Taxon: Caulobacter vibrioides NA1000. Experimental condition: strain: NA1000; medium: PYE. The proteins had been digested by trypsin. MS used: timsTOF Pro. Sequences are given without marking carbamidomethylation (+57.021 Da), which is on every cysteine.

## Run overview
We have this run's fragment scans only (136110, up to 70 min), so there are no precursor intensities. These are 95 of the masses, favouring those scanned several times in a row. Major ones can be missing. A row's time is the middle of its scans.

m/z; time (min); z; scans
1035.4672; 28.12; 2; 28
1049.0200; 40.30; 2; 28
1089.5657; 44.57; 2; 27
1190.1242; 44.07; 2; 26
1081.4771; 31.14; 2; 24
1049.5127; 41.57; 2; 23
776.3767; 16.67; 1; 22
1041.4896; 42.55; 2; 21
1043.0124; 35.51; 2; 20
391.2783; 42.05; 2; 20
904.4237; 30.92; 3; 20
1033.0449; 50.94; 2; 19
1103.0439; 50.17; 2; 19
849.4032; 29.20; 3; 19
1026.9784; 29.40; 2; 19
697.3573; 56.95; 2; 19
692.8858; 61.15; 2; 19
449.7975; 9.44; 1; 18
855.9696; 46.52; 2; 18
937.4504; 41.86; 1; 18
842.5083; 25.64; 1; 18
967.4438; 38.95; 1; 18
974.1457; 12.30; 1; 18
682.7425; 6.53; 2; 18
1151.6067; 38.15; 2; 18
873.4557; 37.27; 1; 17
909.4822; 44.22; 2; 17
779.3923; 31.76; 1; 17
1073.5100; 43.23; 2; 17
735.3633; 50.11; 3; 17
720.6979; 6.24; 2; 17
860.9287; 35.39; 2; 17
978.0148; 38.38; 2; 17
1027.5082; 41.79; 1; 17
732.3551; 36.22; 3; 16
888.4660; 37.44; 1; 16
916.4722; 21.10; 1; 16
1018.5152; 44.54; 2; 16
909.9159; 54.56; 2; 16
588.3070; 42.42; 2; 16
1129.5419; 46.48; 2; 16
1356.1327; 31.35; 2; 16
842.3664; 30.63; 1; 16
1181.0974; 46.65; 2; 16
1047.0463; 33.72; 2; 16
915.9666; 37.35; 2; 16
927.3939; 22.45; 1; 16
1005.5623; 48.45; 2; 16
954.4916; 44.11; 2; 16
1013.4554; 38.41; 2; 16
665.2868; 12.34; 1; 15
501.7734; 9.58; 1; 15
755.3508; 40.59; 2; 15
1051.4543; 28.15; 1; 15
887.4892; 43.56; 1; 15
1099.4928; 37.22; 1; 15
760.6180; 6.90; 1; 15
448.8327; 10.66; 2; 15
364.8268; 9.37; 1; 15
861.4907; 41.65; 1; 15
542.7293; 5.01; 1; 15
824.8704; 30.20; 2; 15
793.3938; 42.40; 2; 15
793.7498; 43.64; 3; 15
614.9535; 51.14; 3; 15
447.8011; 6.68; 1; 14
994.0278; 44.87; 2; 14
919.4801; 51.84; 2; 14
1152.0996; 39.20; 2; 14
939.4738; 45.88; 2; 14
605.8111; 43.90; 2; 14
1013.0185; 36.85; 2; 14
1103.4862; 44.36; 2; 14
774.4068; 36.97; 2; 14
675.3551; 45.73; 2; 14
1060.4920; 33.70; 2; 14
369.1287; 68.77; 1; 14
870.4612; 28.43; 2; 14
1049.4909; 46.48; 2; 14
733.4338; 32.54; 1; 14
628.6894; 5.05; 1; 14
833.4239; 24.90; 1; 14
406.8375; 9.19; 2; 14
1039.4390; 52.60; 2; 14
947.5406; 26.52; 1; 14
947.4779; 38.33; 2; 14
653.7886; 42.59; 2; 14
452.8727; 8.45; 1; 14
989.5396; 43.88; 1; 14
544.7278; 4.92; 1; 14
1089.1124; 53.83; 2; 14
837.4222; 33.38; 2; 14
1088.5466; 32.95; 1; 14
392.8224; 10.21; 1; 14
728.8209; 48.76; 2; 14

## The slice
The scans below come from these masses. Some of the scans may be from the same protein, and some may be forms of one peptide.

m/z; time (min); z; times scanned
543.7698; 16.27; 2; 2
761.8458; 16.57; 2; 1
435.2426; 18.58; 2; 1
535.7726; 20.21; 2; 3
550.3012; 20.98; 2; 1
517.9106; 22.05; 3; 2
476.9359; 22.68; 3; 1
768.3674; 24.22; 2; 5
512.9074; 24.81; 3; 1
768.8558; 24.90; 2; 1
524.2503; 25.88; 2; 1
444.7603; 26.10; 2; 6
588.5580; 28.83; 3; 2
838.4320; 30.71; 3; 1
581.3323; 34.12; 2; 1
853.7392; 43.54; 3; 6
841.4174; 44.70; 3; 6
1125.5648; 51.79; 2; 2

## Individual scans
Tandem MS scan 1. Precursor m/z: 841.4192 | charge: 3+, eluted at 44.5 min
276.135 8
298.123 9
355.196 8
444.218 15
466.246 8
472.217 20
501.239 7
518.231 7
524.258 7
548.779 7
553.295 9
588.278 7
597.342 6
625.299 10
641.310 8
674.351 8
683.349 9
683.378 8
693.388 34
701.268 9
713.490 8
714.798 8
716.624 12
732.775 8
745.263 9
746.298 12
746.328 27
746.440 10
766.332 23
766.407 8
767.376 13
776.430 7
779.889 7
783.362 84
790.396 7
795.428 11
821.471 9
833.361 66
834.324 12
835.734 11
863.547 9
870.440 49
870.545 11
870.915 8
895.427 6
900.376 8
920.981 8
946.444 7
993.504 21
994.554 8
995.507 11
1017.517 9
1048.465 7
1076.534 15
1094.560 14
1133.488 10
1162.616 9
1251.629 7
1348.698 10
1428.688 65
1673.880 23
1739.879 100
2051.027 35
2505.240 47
Sequences that fit:
  AQSNAPN(+0.98)VPLTPGVQTISPMPMDR, probability 70%
  AQ(+0.98)SNAPNVPLTPGVQTISPMPMDR, probability 5%
  AQSN(+0.98)APNVPLTPGVQTISPMPMDR, probability 5%
The fragments leave the site open.
Peak assignments (best match): 355.20 -> internal TPGV | 444.22 -> a5 | 472.22 -> b5 | 518.23 -> y4 | 524.26 -> y9(2+) | 588.28 -> y10(2+) | 746.33 -> y6 | 766.33 -> b8-NH3 | 783.36 -> b8 | 833.36 -> y7 | 835.73 -> p-NH3(3+) | 870.44 -> y16(2+) | 946.44 -> y8 | 993.50 -> b10 | 1017.52 -> y19-NH3(2+) | 1076.53 -> b11-H2O | 1094.56 -> b11 | 1428.69 -> y13 | 1739.88 -> y16 | 2051.03 -> y19

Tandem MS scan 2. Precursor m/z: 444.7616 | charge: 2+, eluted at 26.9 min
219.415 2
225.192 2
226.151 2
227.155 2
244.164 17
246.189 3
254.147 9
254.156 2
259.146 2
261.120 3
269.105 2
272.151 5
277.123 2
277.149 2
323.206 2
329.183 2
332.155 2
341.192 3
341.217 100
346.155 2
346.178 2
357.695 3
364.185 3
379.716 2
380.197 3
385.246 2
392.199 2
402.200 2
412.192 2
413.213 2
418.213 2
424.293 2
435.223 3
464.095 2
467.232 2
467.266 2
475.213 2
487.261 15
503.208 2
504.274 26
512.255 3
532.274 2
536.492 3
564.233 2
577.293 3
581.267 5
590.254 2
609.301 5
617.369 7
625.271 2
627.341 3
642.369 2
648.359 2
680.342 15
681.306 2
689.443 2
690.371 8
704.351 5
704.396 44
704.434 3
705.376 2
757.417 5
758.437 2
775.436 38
Sequences that fit:
  LASLYPPK, probability 99%
Peak assignments: 244.16 -> y2 | 254.15 -> b3-H2O | 323.21 -> y3-H2O | 341.22 -> y3 | 346.18 -> internal SLY-H2O | 364.19 -> internal SLY | 385.25 -> b4 | 435.22 -> internal ASLY | 487.26 -> y4-NH3 | 504.27 -> y4 | 617.37 -> y5 | 627.34 -> b6-H2O | 704.40 -> y6 | 757.42 -> y7-H2O | 775.44 -> y7

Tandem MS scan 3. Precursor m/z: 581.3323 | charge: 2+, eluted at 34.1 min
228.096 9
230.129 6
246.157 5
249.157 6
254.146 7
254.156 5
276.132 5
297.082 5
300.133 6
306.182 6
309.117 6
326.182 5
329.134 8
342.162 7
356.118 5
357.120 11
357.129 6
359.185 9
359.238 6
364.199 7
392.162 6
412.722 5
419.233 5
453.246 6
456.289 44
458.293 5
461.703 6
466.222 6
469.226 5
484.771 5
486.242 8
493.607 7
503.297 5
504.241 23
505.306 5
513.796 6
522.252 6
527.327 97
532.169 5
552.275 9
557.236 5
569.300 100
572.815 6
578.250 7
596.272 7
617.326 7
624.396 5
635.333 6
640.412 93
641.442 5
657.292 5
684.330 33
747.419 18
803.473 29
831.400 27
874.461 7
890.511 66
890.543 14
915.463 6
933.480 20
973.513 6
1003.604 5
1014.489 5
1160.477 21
Sequences that fit:
  GTISYIAPIAR, probability 99%
Peak assignments: 246.16 -> y2 | 254.15 -> b3-H2O | 359.19 -> b4 | 359.24 -> y3 | 456.29 -> y4 | 504.24 -> b5-H2O | 522.25 -> b5 | 527.33 -> y5 | 572.82 -> p-NH3(2+) | 617.33 -> b6-H2O | 635.33 -> b6 | 640.41 -> y6 | 803.47 -> y7 | 890.51 -> y8 | 1003.60 -> y9

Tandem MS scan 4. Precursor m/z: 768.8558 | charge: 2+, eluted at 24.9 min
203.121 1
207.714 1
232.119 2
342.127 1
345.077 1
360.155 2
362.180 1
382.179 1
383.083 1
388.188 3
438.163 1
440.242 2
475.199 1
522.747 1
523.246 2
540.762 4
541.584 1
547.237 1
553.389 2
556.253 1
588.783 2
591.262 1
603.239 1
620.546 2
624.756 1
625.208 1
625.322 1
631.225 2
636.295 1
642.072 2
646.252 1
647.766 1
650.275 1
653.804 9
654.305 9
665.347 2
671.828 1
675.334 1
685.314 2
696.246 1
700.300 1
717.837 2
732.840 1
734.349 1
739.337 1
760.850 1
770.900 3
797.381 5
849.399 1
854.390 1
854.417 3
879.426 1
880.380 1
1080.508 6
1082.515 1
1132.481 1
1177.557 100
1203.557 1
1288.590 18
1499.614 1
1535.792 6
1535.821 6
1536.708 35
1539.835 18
Sequences that fit:
  MVEPPQ(+0.98)GLEDAGHR, probability 60%
Peak assignments: 203.12 -> a2 | 360.16 -> b3 | 440.24 -> y4 | 540.76 -> y10(2+) | 653.80 -> y12(2+) | 654.31 -> y12(2+) M+1 | 797.38 -> y7 | 854.42 -> y8 | 1080.51 -> y10 | 1177.56 -> y11 | 1288.59 -> y12-H2O | 1536.71 -> p

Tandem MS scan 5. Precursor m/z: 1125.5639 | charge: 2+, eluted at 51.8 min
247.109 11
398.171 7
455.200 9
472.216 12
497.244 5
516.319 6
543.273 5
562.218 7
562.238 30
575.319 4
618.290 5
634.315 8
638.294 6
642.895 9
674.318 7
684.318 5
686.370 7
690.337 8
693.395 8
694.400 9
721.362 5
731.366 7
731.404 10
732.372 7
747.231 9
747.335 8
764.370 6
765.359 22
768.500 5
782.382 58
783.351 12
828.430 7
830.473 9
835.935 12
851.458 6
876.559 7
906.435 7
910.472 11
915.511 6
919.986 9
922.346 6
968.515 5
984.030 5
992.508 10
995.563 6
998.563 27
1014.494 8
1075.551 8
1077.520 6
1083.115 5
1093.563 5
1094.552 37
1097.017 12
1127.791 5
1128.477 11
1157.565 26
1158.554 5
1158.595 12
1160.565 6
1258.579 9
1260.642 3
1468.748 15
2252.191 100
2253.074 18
Sequences that fit:
  AQSNAPNVPLTPGVQTISPMPM, probability 90%
Peak assignments: 247.11 -> y2 | 472.22 -> b5 | 562.24 -> y5 | 764.37 -> b8-H2O | 765.36 -> b8-NH3 | 782.38 -> b8 | 992.51 -> b10 | 1075.55 -> b11-H2O | 1093.56 -> b11 | 1157.57 -> y11 | 1468.75 -> y14

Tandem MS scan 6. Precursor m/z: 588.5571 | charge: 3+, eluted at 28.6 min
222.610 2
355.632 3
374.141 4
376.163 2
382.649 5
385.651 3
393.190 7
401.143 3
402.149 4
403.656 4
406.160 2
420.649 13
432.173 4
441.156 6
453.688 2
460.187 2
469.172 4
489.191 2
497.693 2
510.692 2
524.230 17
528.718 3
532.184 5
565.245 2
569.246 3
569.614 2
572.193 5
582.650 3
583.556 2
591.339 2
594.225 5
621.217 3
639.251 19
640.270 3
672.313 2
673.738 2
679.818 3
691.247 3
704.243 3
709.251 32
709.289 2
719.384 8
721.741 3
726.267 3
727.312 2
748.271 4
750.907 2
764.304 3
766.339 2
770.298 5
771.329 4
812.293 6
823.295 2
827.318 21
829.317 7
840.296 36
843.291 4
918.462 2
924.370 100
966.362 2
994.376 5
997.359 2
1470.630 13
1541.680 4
Sequences that fit:
  MHHGMDMPGMDMSMR, probability 99%
Peak assignments: 376.16 -> y3-NH3 | 385.65 -> y6(2+) | 393.19 -> y3 | 406.16 -> b3 | 420.65 -> b7(2+) | 441.16 -> internal HGMD | 453.69 -> y8-H2O(2+) | 469.17 -> b8(2+) | 497.69 -> b9(2+) | 524.23 -> y4 | 532.18 -> internal PGMDM | 594.23 -> b5 | 639.25 -> y5 | 691.25 -> b6-H2O | 709.25 -> b6 | 748.27 -> y13(2+) | 770.30 -> y6 | 812.29 -> a7 | 827.32 -> y7 | 840.30 -> b7 | 924.37 -> y8 | 994.38 -> b9

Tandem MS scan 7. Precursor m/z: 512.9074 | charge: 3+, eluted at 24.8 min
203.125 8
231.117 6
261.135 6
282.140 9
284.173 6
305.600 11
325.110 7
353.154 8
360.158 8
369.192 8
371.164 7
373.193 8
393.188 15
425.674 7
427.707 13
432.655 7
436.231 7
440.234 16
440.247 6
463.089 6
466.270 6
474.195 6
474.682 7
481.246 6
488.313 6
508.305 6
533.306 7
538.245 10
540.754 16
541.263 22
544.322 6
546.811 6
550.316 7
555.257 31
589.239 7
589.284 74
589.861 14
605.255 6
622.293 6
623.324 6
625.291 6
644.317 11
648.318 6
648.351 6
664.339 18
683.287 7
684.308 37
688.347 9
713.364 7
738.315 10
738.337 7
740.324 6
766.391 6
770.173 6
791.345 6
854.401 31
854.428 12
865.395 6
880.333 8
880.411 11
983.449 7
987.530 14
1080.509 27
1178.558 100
Sequences that fit:
  MVEPPQ(+0.98)GLEDAGHR, probability 99%
Peak assignments: 203.13 -> a2 | 231.12 -> b2 | 360.16 -> b3 | 369.19 -> y3 | 393.19 -> y11(3+) | 427.71 -> y8(2+) | 440.23 -> y4 | 538.25 -> y5-NH3 | 540.75 -> y10(2+) | 555.26 -> y5 | 589.28 -> y11(2+) | 684.31 -> y6 | 740.32 -> b7 | 854.40 -> y8 | 983.45 -> y9 | 1080.51 -> y10

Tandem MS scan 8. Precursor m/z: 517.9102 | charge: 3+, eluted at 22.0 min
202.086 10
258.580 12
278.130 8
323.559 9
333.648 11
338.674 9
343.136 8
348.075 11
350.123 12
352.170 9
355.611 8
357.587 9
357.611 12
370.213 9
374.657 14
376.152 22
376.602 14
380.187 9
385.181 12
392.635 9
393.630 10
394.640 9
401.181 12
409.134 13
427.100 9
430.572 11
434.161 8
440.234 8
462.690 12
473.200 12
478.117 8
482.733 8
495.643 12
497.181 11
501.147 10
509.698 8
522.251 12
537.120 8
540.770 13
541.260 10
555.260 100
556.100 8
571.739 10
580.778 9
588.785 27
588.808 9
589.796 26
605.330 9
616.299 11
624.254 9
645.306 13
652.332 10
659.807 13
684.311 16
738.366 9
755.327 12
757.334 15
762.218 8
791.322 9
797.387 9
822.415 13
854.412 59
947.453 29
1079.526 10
Against scan 7, this peptide measures about 15.01 Da heavier. Shared peaks include that scan's y4, y5, y6 and y8. Moved by the same mass: that scan's b7 to 755.33.
Sequences that fit:
  M(+15.99)VEPPQGLEDAGHR, probability 99%
Peak assignments: 278.13 -> y5(2+) | 333.65 -> y6-H2O(2+) | 352.17 -> y3-NH3 | 376.15 -> b3 | 440.23 -> y4 | 473.20 -> b4 | 482.73 -> y9-H2O(2+) | 555.26 -> y5 | 588.79 -> y11(2+) | 684.31 -> y6 | 755.33 -> b7 | 797.39 -> y7 | 854.41 -> y8 | 1079.53 -> y10

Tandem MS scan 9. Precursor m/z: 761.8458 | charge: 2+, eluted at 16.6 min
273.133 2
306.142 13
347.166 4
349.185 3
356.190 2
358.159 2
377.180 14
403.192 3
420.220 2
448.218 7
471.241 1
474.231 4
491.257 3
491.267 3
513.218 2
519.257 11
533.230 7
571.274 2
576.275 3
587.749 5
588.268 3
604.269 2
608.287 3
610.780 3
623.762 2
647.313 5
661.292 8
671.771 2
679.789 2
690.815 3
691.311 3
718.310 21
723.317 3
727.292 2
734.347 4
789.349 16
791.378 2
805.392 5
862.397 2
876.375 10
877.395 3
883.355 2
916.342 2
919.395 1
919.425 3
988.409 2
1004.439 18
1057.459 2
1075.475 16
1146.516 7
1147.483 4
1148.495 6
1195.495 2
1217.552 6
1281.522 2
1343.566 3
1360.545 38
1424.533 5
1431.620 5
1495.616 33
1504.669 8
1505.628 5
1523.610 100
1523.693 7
Sequences that fit:
  AAYAAAQSAGGAADGDR, probability 99%
Peak assignments: 306.14 -> b3 | 347.17 -> y3 | 349.19 -> a4 | 377.18 -> b4 | 420.22 -> a5 | 448.22 -> b5 | 491.26 -> a6 | 519.26 -> b6 | 533.23 -> y5 | 604.27 -> y6 | 647.31 -> b7 | 661.29 -> y7 | 690.82 -> y15(2+) | 691.31 -> y15(2+) M+1 | 718.31 -> y8 | 734.35 -> b8 | 789.35 -> y9 | 805.39 -> b9 | 862.40 -> b10 | 876.38 -> y10 | 919.43 -> b11 | 1004.44 -> y11 | 1057.46 -> y12-H2O | 1075.48 -> y12 | 1146.52 -> y13 | 1217.55 -> y14

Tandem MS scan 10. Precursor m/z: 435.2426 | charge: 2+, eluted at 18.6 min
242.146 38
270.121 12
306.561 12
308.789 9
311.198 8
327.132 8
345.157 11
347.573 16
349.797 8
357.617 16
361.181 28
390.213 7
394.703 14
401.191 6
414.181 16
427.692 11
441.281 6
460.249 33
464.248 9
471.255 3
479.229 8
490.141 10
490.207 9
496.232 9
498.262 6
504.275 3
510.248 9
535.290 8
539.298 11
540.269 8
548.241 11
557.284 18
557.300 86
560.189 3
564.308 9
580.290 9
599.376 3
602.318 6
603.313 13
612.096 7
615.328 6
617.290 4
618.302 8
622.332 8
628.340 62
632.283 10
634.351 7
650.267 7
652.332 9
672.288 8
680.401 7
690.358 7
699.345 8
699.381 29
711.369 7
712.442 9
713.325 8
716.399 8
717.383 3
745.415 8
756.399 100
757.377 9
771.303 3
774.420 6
Sequences that fit:
  LGAAPVADR, probability 99%
Peak assignments: 242.15 -> b3 | 361.18 -> y3 | 460.25 -> y4 | 539.30 -> y5-H2O | 540.27 -> y5-NH3 | 557.30 -> y5 | 628.34 -> y6 | 699.38 -> y7 | 756.40 -> y8

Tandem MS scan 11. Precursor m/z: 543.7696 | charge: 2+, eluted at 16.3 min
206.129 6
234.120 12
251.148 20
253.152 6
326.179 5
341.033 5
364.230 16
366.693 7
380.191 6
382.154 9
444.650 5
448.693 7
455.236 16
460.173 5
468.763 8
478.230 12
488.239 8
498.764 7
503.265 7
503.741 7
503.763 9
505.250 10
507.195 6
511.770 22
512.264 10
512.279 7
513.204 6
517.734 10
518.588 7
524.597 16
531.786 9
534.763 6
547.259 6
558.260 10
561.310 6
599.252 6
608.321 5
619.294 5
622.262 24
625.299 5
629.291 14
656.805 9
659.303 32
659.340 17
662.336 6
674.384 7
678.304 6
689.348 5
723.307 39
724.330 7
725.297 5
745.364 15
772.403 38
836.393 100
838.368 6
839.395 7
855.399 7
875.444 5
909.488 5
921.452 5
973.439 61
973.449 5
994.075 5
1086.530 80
Sequences that fit:
  IHLTGNM(+15.99)ER, probability 99%
Peak assignments: 251.15 -> b2 | 364.23 -> b3 | 478.23 -> y8-H2O(2+) | 511.77 -> p-CH4SO(2+) | 534.76 -> p-H2O(2+) | 558.26 -> y5-CH4SO | 622.26 -> y5 | 723.31 -> y6 | 836.39 -> y7 | 973.45 -> y8 | 1086.53 -> p

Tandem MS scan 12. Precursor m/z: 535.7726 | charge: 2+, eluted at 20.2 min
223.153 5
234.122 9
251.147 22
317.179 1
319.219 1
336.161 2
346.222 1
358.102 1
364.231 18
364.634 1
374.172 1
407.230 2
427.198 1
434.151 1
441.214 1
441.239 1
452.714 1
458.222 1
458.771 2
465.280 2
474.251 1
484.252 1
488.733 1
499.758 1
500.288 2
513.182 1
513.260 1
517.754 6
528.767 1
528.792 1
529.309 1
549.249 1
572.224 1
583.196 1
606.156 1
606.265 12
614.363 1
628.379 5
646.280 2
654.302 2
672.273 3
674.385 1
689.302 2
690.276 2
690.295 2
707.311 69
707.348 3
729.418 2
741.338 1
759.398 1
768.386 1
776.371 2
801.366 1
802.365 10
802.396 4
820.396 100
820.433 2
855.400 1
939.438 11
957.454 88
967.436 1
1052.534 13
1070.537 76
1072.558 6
Relative to scan 11, this peptide measures about 15.99 Da lighter. Shared peaks include scan 11's b2 and b3. Shifted by that mass: scan 11's y5 to 606.27, y6 to 707.31, y7 to 820.40, y8 to 957.45.
Sequences that fit:
  IHLTGNMER, probability 99%
Peak assignments: 223.15 -> a2 | 251.15 -> b2 | 346.22 -> b3-H2O | 364.23 -> b3 | 465.28 -> b4 | 549.25 -> y4 | 606.27 -> y5 | 689.30 -> y6-H2O | 707.31 -> y6 | 820.40 -> y7 | 939.44 -> y8-H2O | 957.45 -> y8 | 1070.54 -> p

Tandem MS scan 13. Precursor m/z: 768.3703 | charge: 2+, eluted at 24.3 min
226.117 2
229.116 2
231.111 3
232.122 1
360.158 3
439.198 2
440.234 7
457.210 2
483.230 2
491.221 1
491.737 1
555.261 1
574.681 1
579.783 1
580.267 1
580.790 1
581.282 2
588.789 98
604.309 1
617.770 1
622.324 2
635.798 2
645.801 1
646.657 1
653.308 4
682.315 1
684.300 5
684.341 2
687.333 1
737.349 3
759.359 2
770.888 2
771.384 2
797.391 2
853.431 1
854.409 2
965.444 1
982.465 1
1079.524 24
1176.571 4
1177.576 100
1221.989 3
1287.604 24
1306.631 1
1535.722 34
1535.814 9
Compared with scan 7, this peptide measures about 0.97 Da lighter. Shared peaks include that scan's b3, y4, y5, y6 and y8. Shifted by that mass, divided by the ion's charge: that scan's y9 to 982.47, y10 to 1079.52, y11(2+) to 588.79.
Sequences that fit:
  MVEPPQGLEDAGHR, probability 99%
Peak assignments: 226.12 -> internal PQ | 229.12 -> internal VE | 360.16 -> b3 | 439.20 -> b4-H2O | 440.23 -> y4 | 457.21 -> b4 | 491.74 -> y9(2+) | 555.26 -> y5 | 579.78 -> y11-H2O(2+) | 588.79 -> y11(2+) | 653.31 -> y12(2+) | 682.32 -> b6 | 684.30 -> y6 | 759.36 -> p-H2O(2+) | 797.39 -> y7 | 854.41 -> y8 | 965.44 -> y9-NH3 | 982.47 -> y9 | 1079.52 -> y10 | 1176.57 -> y11 | 1287.60 -> y12-H2O | 1535.72 -> p

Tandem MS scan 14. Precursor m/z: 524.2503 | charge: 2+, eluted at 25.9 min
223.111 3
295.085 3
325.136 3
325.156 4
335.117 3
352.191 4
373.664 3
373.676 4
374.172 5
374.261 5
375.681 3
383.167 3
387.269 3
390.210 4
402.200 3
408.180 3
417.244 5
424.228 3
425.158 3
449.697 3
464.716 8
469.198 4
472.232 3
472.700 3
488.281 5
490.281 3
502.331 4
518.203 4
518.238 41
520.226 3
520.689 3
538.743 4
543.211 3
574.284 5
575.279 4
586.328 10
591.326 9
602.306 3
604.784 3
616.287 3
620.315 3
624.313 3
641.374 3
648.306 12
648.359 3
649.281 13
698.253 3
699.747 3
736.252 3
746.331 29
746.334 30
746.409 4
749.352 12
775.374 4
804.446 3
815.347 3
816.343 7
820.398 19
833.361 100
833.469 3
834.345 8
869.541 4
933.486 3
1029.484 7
Sequences that fit:
  TISPMPMDR, probability 98%
Peak assignments: 373.66 -> y6(2+) | 408.18 -> y7-H2O(2+) | 464.72 -> y8-H2O(2+) | 518.24 -> y4 | 649.28 -> y5 | 746.33 -> y6 | 815.35 -> y7-H2O | 816.34 -> y7-NH3 | 833.36 -> y7

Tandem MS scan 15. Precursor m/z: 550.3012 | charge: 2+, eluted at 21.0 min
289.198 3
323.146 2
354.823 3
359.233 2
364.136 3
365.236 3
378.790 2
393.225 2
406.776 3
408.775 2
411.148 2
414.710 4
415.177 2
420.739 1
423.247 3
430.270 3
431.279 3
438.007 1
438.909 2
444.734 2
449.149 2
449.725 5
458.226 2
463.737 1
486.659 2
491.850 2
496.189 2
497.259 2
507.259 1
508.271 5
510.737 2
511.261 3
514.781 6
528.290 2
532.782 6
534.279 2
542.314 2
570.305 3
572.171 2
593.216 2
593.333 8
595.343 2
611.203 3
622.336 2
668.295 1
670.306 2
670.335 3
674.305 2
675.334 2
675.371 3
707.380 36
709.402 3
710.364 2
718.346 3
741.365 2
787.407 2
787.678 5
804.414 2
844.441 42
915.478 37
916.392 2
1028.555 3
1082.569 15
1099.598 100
Sequences that fit:
  ALAHNYAALR, probability 99%
Peak assignments: 323.15 -> internal AHN | 359.23 -> y3 | 393.23 -> b4 | 430.27 -> y4 | 449.73 -> y8-NH3(2+) | 507.26 -> b5 | 514.78 -> y9(2+) | 593.33 -> y5 | 670.34 -> b6 | 707.38 -> y6 | 741.37 -> b7 | 844.44 -> y7 | 915.48 -> y8 | 1028.56 -> y9 | 1099.60 -> p

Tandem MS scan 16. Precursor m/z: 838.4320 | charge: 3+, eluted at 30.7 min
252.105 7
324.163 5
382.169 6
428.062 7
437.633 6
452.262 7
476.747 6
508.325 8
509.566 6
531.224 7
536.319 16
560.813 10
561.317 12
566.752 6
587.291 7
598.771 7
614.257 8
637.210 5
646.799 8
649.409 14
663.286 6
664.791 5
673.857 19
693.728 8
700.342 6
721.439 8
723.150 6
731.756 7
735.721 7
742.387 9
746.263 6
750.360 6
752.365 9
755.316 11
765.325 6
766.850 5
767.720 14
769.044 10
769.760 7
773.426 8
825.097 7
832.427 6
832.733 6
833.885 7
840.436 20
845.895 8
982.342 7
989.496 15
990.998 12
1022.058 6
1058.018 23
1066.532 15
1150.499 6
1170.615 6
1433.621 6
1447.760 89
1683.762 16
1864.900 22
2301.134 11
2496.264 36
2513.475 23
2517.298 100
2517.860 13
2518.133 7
Sequences that fit:
  LVVSHLACADTPEHPLNATQLAR, probability 90%
Peak assignments: 324.16 -> internal VSH | 508.33 -> a5 | 536.32 -> b5 | 560.81 -> y10(2+) | 561.32 -> y10(2+) M+1 | 649.41 -> b6 | 673.86 -> y12(2+) | 767.72 -> y21(3+) | 773.43 -> y7 | 832.43 -> p-H2O(3+) | 989.50 -> y18(2+) | 1058.02 -> y19(2+) | 1066.53 -> b10 | 1447.76 -> y13 | 1864.90 -> y17 | 2301.13 -> y21

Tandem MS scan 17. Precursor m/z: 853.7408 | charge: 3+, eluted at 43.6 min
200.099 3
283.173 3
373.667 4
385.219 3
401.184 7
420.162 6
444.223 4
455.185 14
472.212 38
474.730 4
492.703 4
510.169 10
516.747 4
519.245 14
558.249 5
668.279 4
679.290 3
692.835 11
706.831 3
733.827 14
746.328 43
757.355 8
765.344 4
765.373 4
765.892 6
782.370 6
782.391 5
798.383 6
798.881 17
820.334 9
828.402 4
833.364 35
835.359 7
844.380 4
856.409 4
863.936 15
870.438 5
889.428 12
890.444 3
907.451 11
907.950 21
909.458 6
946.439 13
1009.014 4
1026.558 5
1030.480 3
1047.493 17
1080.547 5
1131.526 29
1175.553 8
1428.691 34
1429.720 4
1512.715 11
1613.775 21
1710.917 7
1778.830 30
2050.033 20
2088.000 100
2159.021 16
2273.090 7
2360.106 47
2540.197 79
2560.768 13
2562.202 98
Sequences that fit: none found

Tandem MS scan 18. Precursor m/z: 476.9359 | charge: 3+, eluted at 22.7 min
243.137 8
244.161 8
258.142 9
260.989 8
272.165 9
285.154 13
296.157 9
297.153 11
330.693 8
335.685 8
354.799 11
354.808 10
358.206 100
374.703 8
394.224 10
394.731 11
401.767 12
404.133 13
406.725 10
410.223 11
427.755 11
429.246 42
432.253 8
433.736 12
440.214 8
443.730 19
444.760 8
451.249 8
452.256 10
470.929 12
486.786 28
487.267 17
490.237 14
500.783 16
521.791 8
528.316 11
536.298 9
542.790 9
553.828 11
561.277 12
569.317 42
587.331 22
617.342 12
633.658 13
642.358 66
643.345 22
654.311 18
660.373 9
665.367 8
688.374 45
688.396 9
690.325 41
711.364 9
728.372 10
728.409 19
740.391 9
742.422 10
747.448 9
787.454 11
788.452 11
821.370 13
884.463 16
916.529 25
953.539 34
Sequences that fit:
  (-17.03)-QPLKHTVNVAPGGK, probability 90%
Peak assignments: 285.15 -> internal NVA | 335.69 -> b6-H2O(2+) | 358.21 -> y4 | 394.22 -> b7(2+) | 429.25 -> y5 | 432.25 -> b4-H2O | 451.25 -> b8(2+) | 470.93 -> p-H2O(3+) | 500.78 -> b9(2+) | 528.32 -> y6 | 536.30 -> b10(2+) | 569.32 -> b5-H2O | 587.33 -> b5 | 642.36 -> y7 | 688.37 -> b6 | 787.45 -> b7 | 788.45 -> b7 M+1 | 884.46 -> b8-NH3

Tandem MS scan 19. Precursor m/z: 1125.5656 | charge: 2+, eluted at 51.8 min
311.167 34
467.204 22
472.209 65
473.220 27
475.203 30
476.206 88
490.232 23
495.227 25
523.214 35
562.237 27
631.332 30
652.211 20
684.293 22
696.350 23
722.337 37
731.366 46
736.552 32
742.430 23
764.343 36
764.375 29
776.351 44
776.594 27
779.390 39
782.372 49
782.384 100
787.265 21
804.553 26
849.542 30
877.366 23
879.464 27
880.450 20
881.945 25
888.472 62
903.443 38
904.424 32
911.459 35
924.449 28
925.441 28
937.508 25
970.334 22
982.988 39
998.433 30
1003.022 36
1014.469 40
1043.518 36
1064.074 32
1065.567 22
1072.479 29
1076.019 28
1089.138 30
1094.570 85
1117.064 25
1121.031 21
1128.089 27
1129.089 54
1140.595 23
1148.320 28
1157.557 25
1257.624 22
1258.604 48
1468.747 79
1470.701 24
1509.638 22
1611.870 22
Same precursor as scan 5 and at about the same time. Shared peaks include that scan's b5, b8, y5, y11 and y14.
Sequences that fit:
  AQSNAPNVPLTPGVQTISPMPM, probability 90%
Peak assignments: 472.21 -> b5 | 475.20 -> y4 | 562.24 -> y5 | 764.38 -> b8-H2O | 782.38 -> b8 | 904.42 -> y8 | 1117.06 -> p-NH3(2+) | 1157.56 -> y11 | 1258.60 -> y12 | 1468.75 -> y14

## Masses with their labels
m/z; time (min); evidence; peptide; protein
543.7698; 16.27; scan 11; IHLTGNM(+15.99)ER; Multicopper oxidase PcoA (A0A0H3C598)
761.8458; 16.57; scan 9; AAYAAAQSAGGAADGDR; greB
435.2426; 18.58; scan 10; LGAAPVADR; alr
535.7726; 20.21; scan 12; IHLTGNMER; Multicopper oxidase PcoA (A0A0H3C598)
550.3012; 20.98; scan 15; ALAHNYAALR; alr
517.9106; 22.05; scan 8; M(+15.99)VEPPQGLEDAGHR; Multicopper oxidase PcoA (A0A0H3C598)
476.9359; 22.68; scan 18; (-17.03)-QPLKHTVNVAPGGK; Multicopper oxidase PcoA (A0A0H3C598)
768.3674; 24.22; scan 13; MVEPPQGLEDAGHR; Multicopper oxidase PcoA (A0A0H3C598)
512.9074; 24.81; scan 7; MVEPPQ(+0.98)GLEDAGHR; Multicopper oxidase PcoA (A0A0H3C598)
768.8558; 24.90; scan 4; MVEPPQ(+0.98)GLEDAGHR (uncertain); Multicopper oxidase PcoA (A0A0H3C598), if the peptide is right
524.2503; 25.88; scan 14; TISPMPMDR; Multicopper oxidase PcoA (A0A0H3C598)
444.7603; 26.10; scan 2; LASLYPPK; Multicopper oxidase PcoA (A0A0H3C598)
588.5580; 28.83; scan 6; MHHGMDMPGMDMSMR; Multicopper oxidase PcoA (A0A0H3C598)
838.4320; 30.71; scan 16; LVVSHLACADTPEHPLNATQLAR; alr
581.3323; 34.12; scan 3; GTISYIAPIAR; greB
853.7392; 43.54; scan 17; unknown; -
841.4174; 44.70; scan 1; AQSNAPN(+0.98)VPLTPGVQTISPMPMDR (uncertain); Multicopper oxidase PcoA (A0A0H3C598), if the peptide is right
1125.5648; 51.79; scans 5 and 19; AQSNAPNVPLTPGVQTISPMPM; Multicopper oxidase PcoA (A0A0H3C598)

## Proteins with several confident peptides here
- Scans 2, 5, 6, 7, 8, 11, 12, 13, 14, 18 and 19: 7 peptides of Multicopper oxidase PcoA (CCNA_01015, A0A0H3C598). These scans cover residues 367-419, 426-433, 444-452 and 507-520 of its 561 residues. Scans 1 and 4 may belong here too.
- Scans 3 and 9: 2 peptides of Transcription elongation factor GreB (greB, A0A0H3C8P2). These scans cover residues 47-63 and 126-136 of its 160 residues.
- Scans 10, 15 and 16: 3 peptides of Alanine racemase (alr, Q9A7Q9). These scans cover residues 15-24, 43-51 and 160-182 of its 364 residues.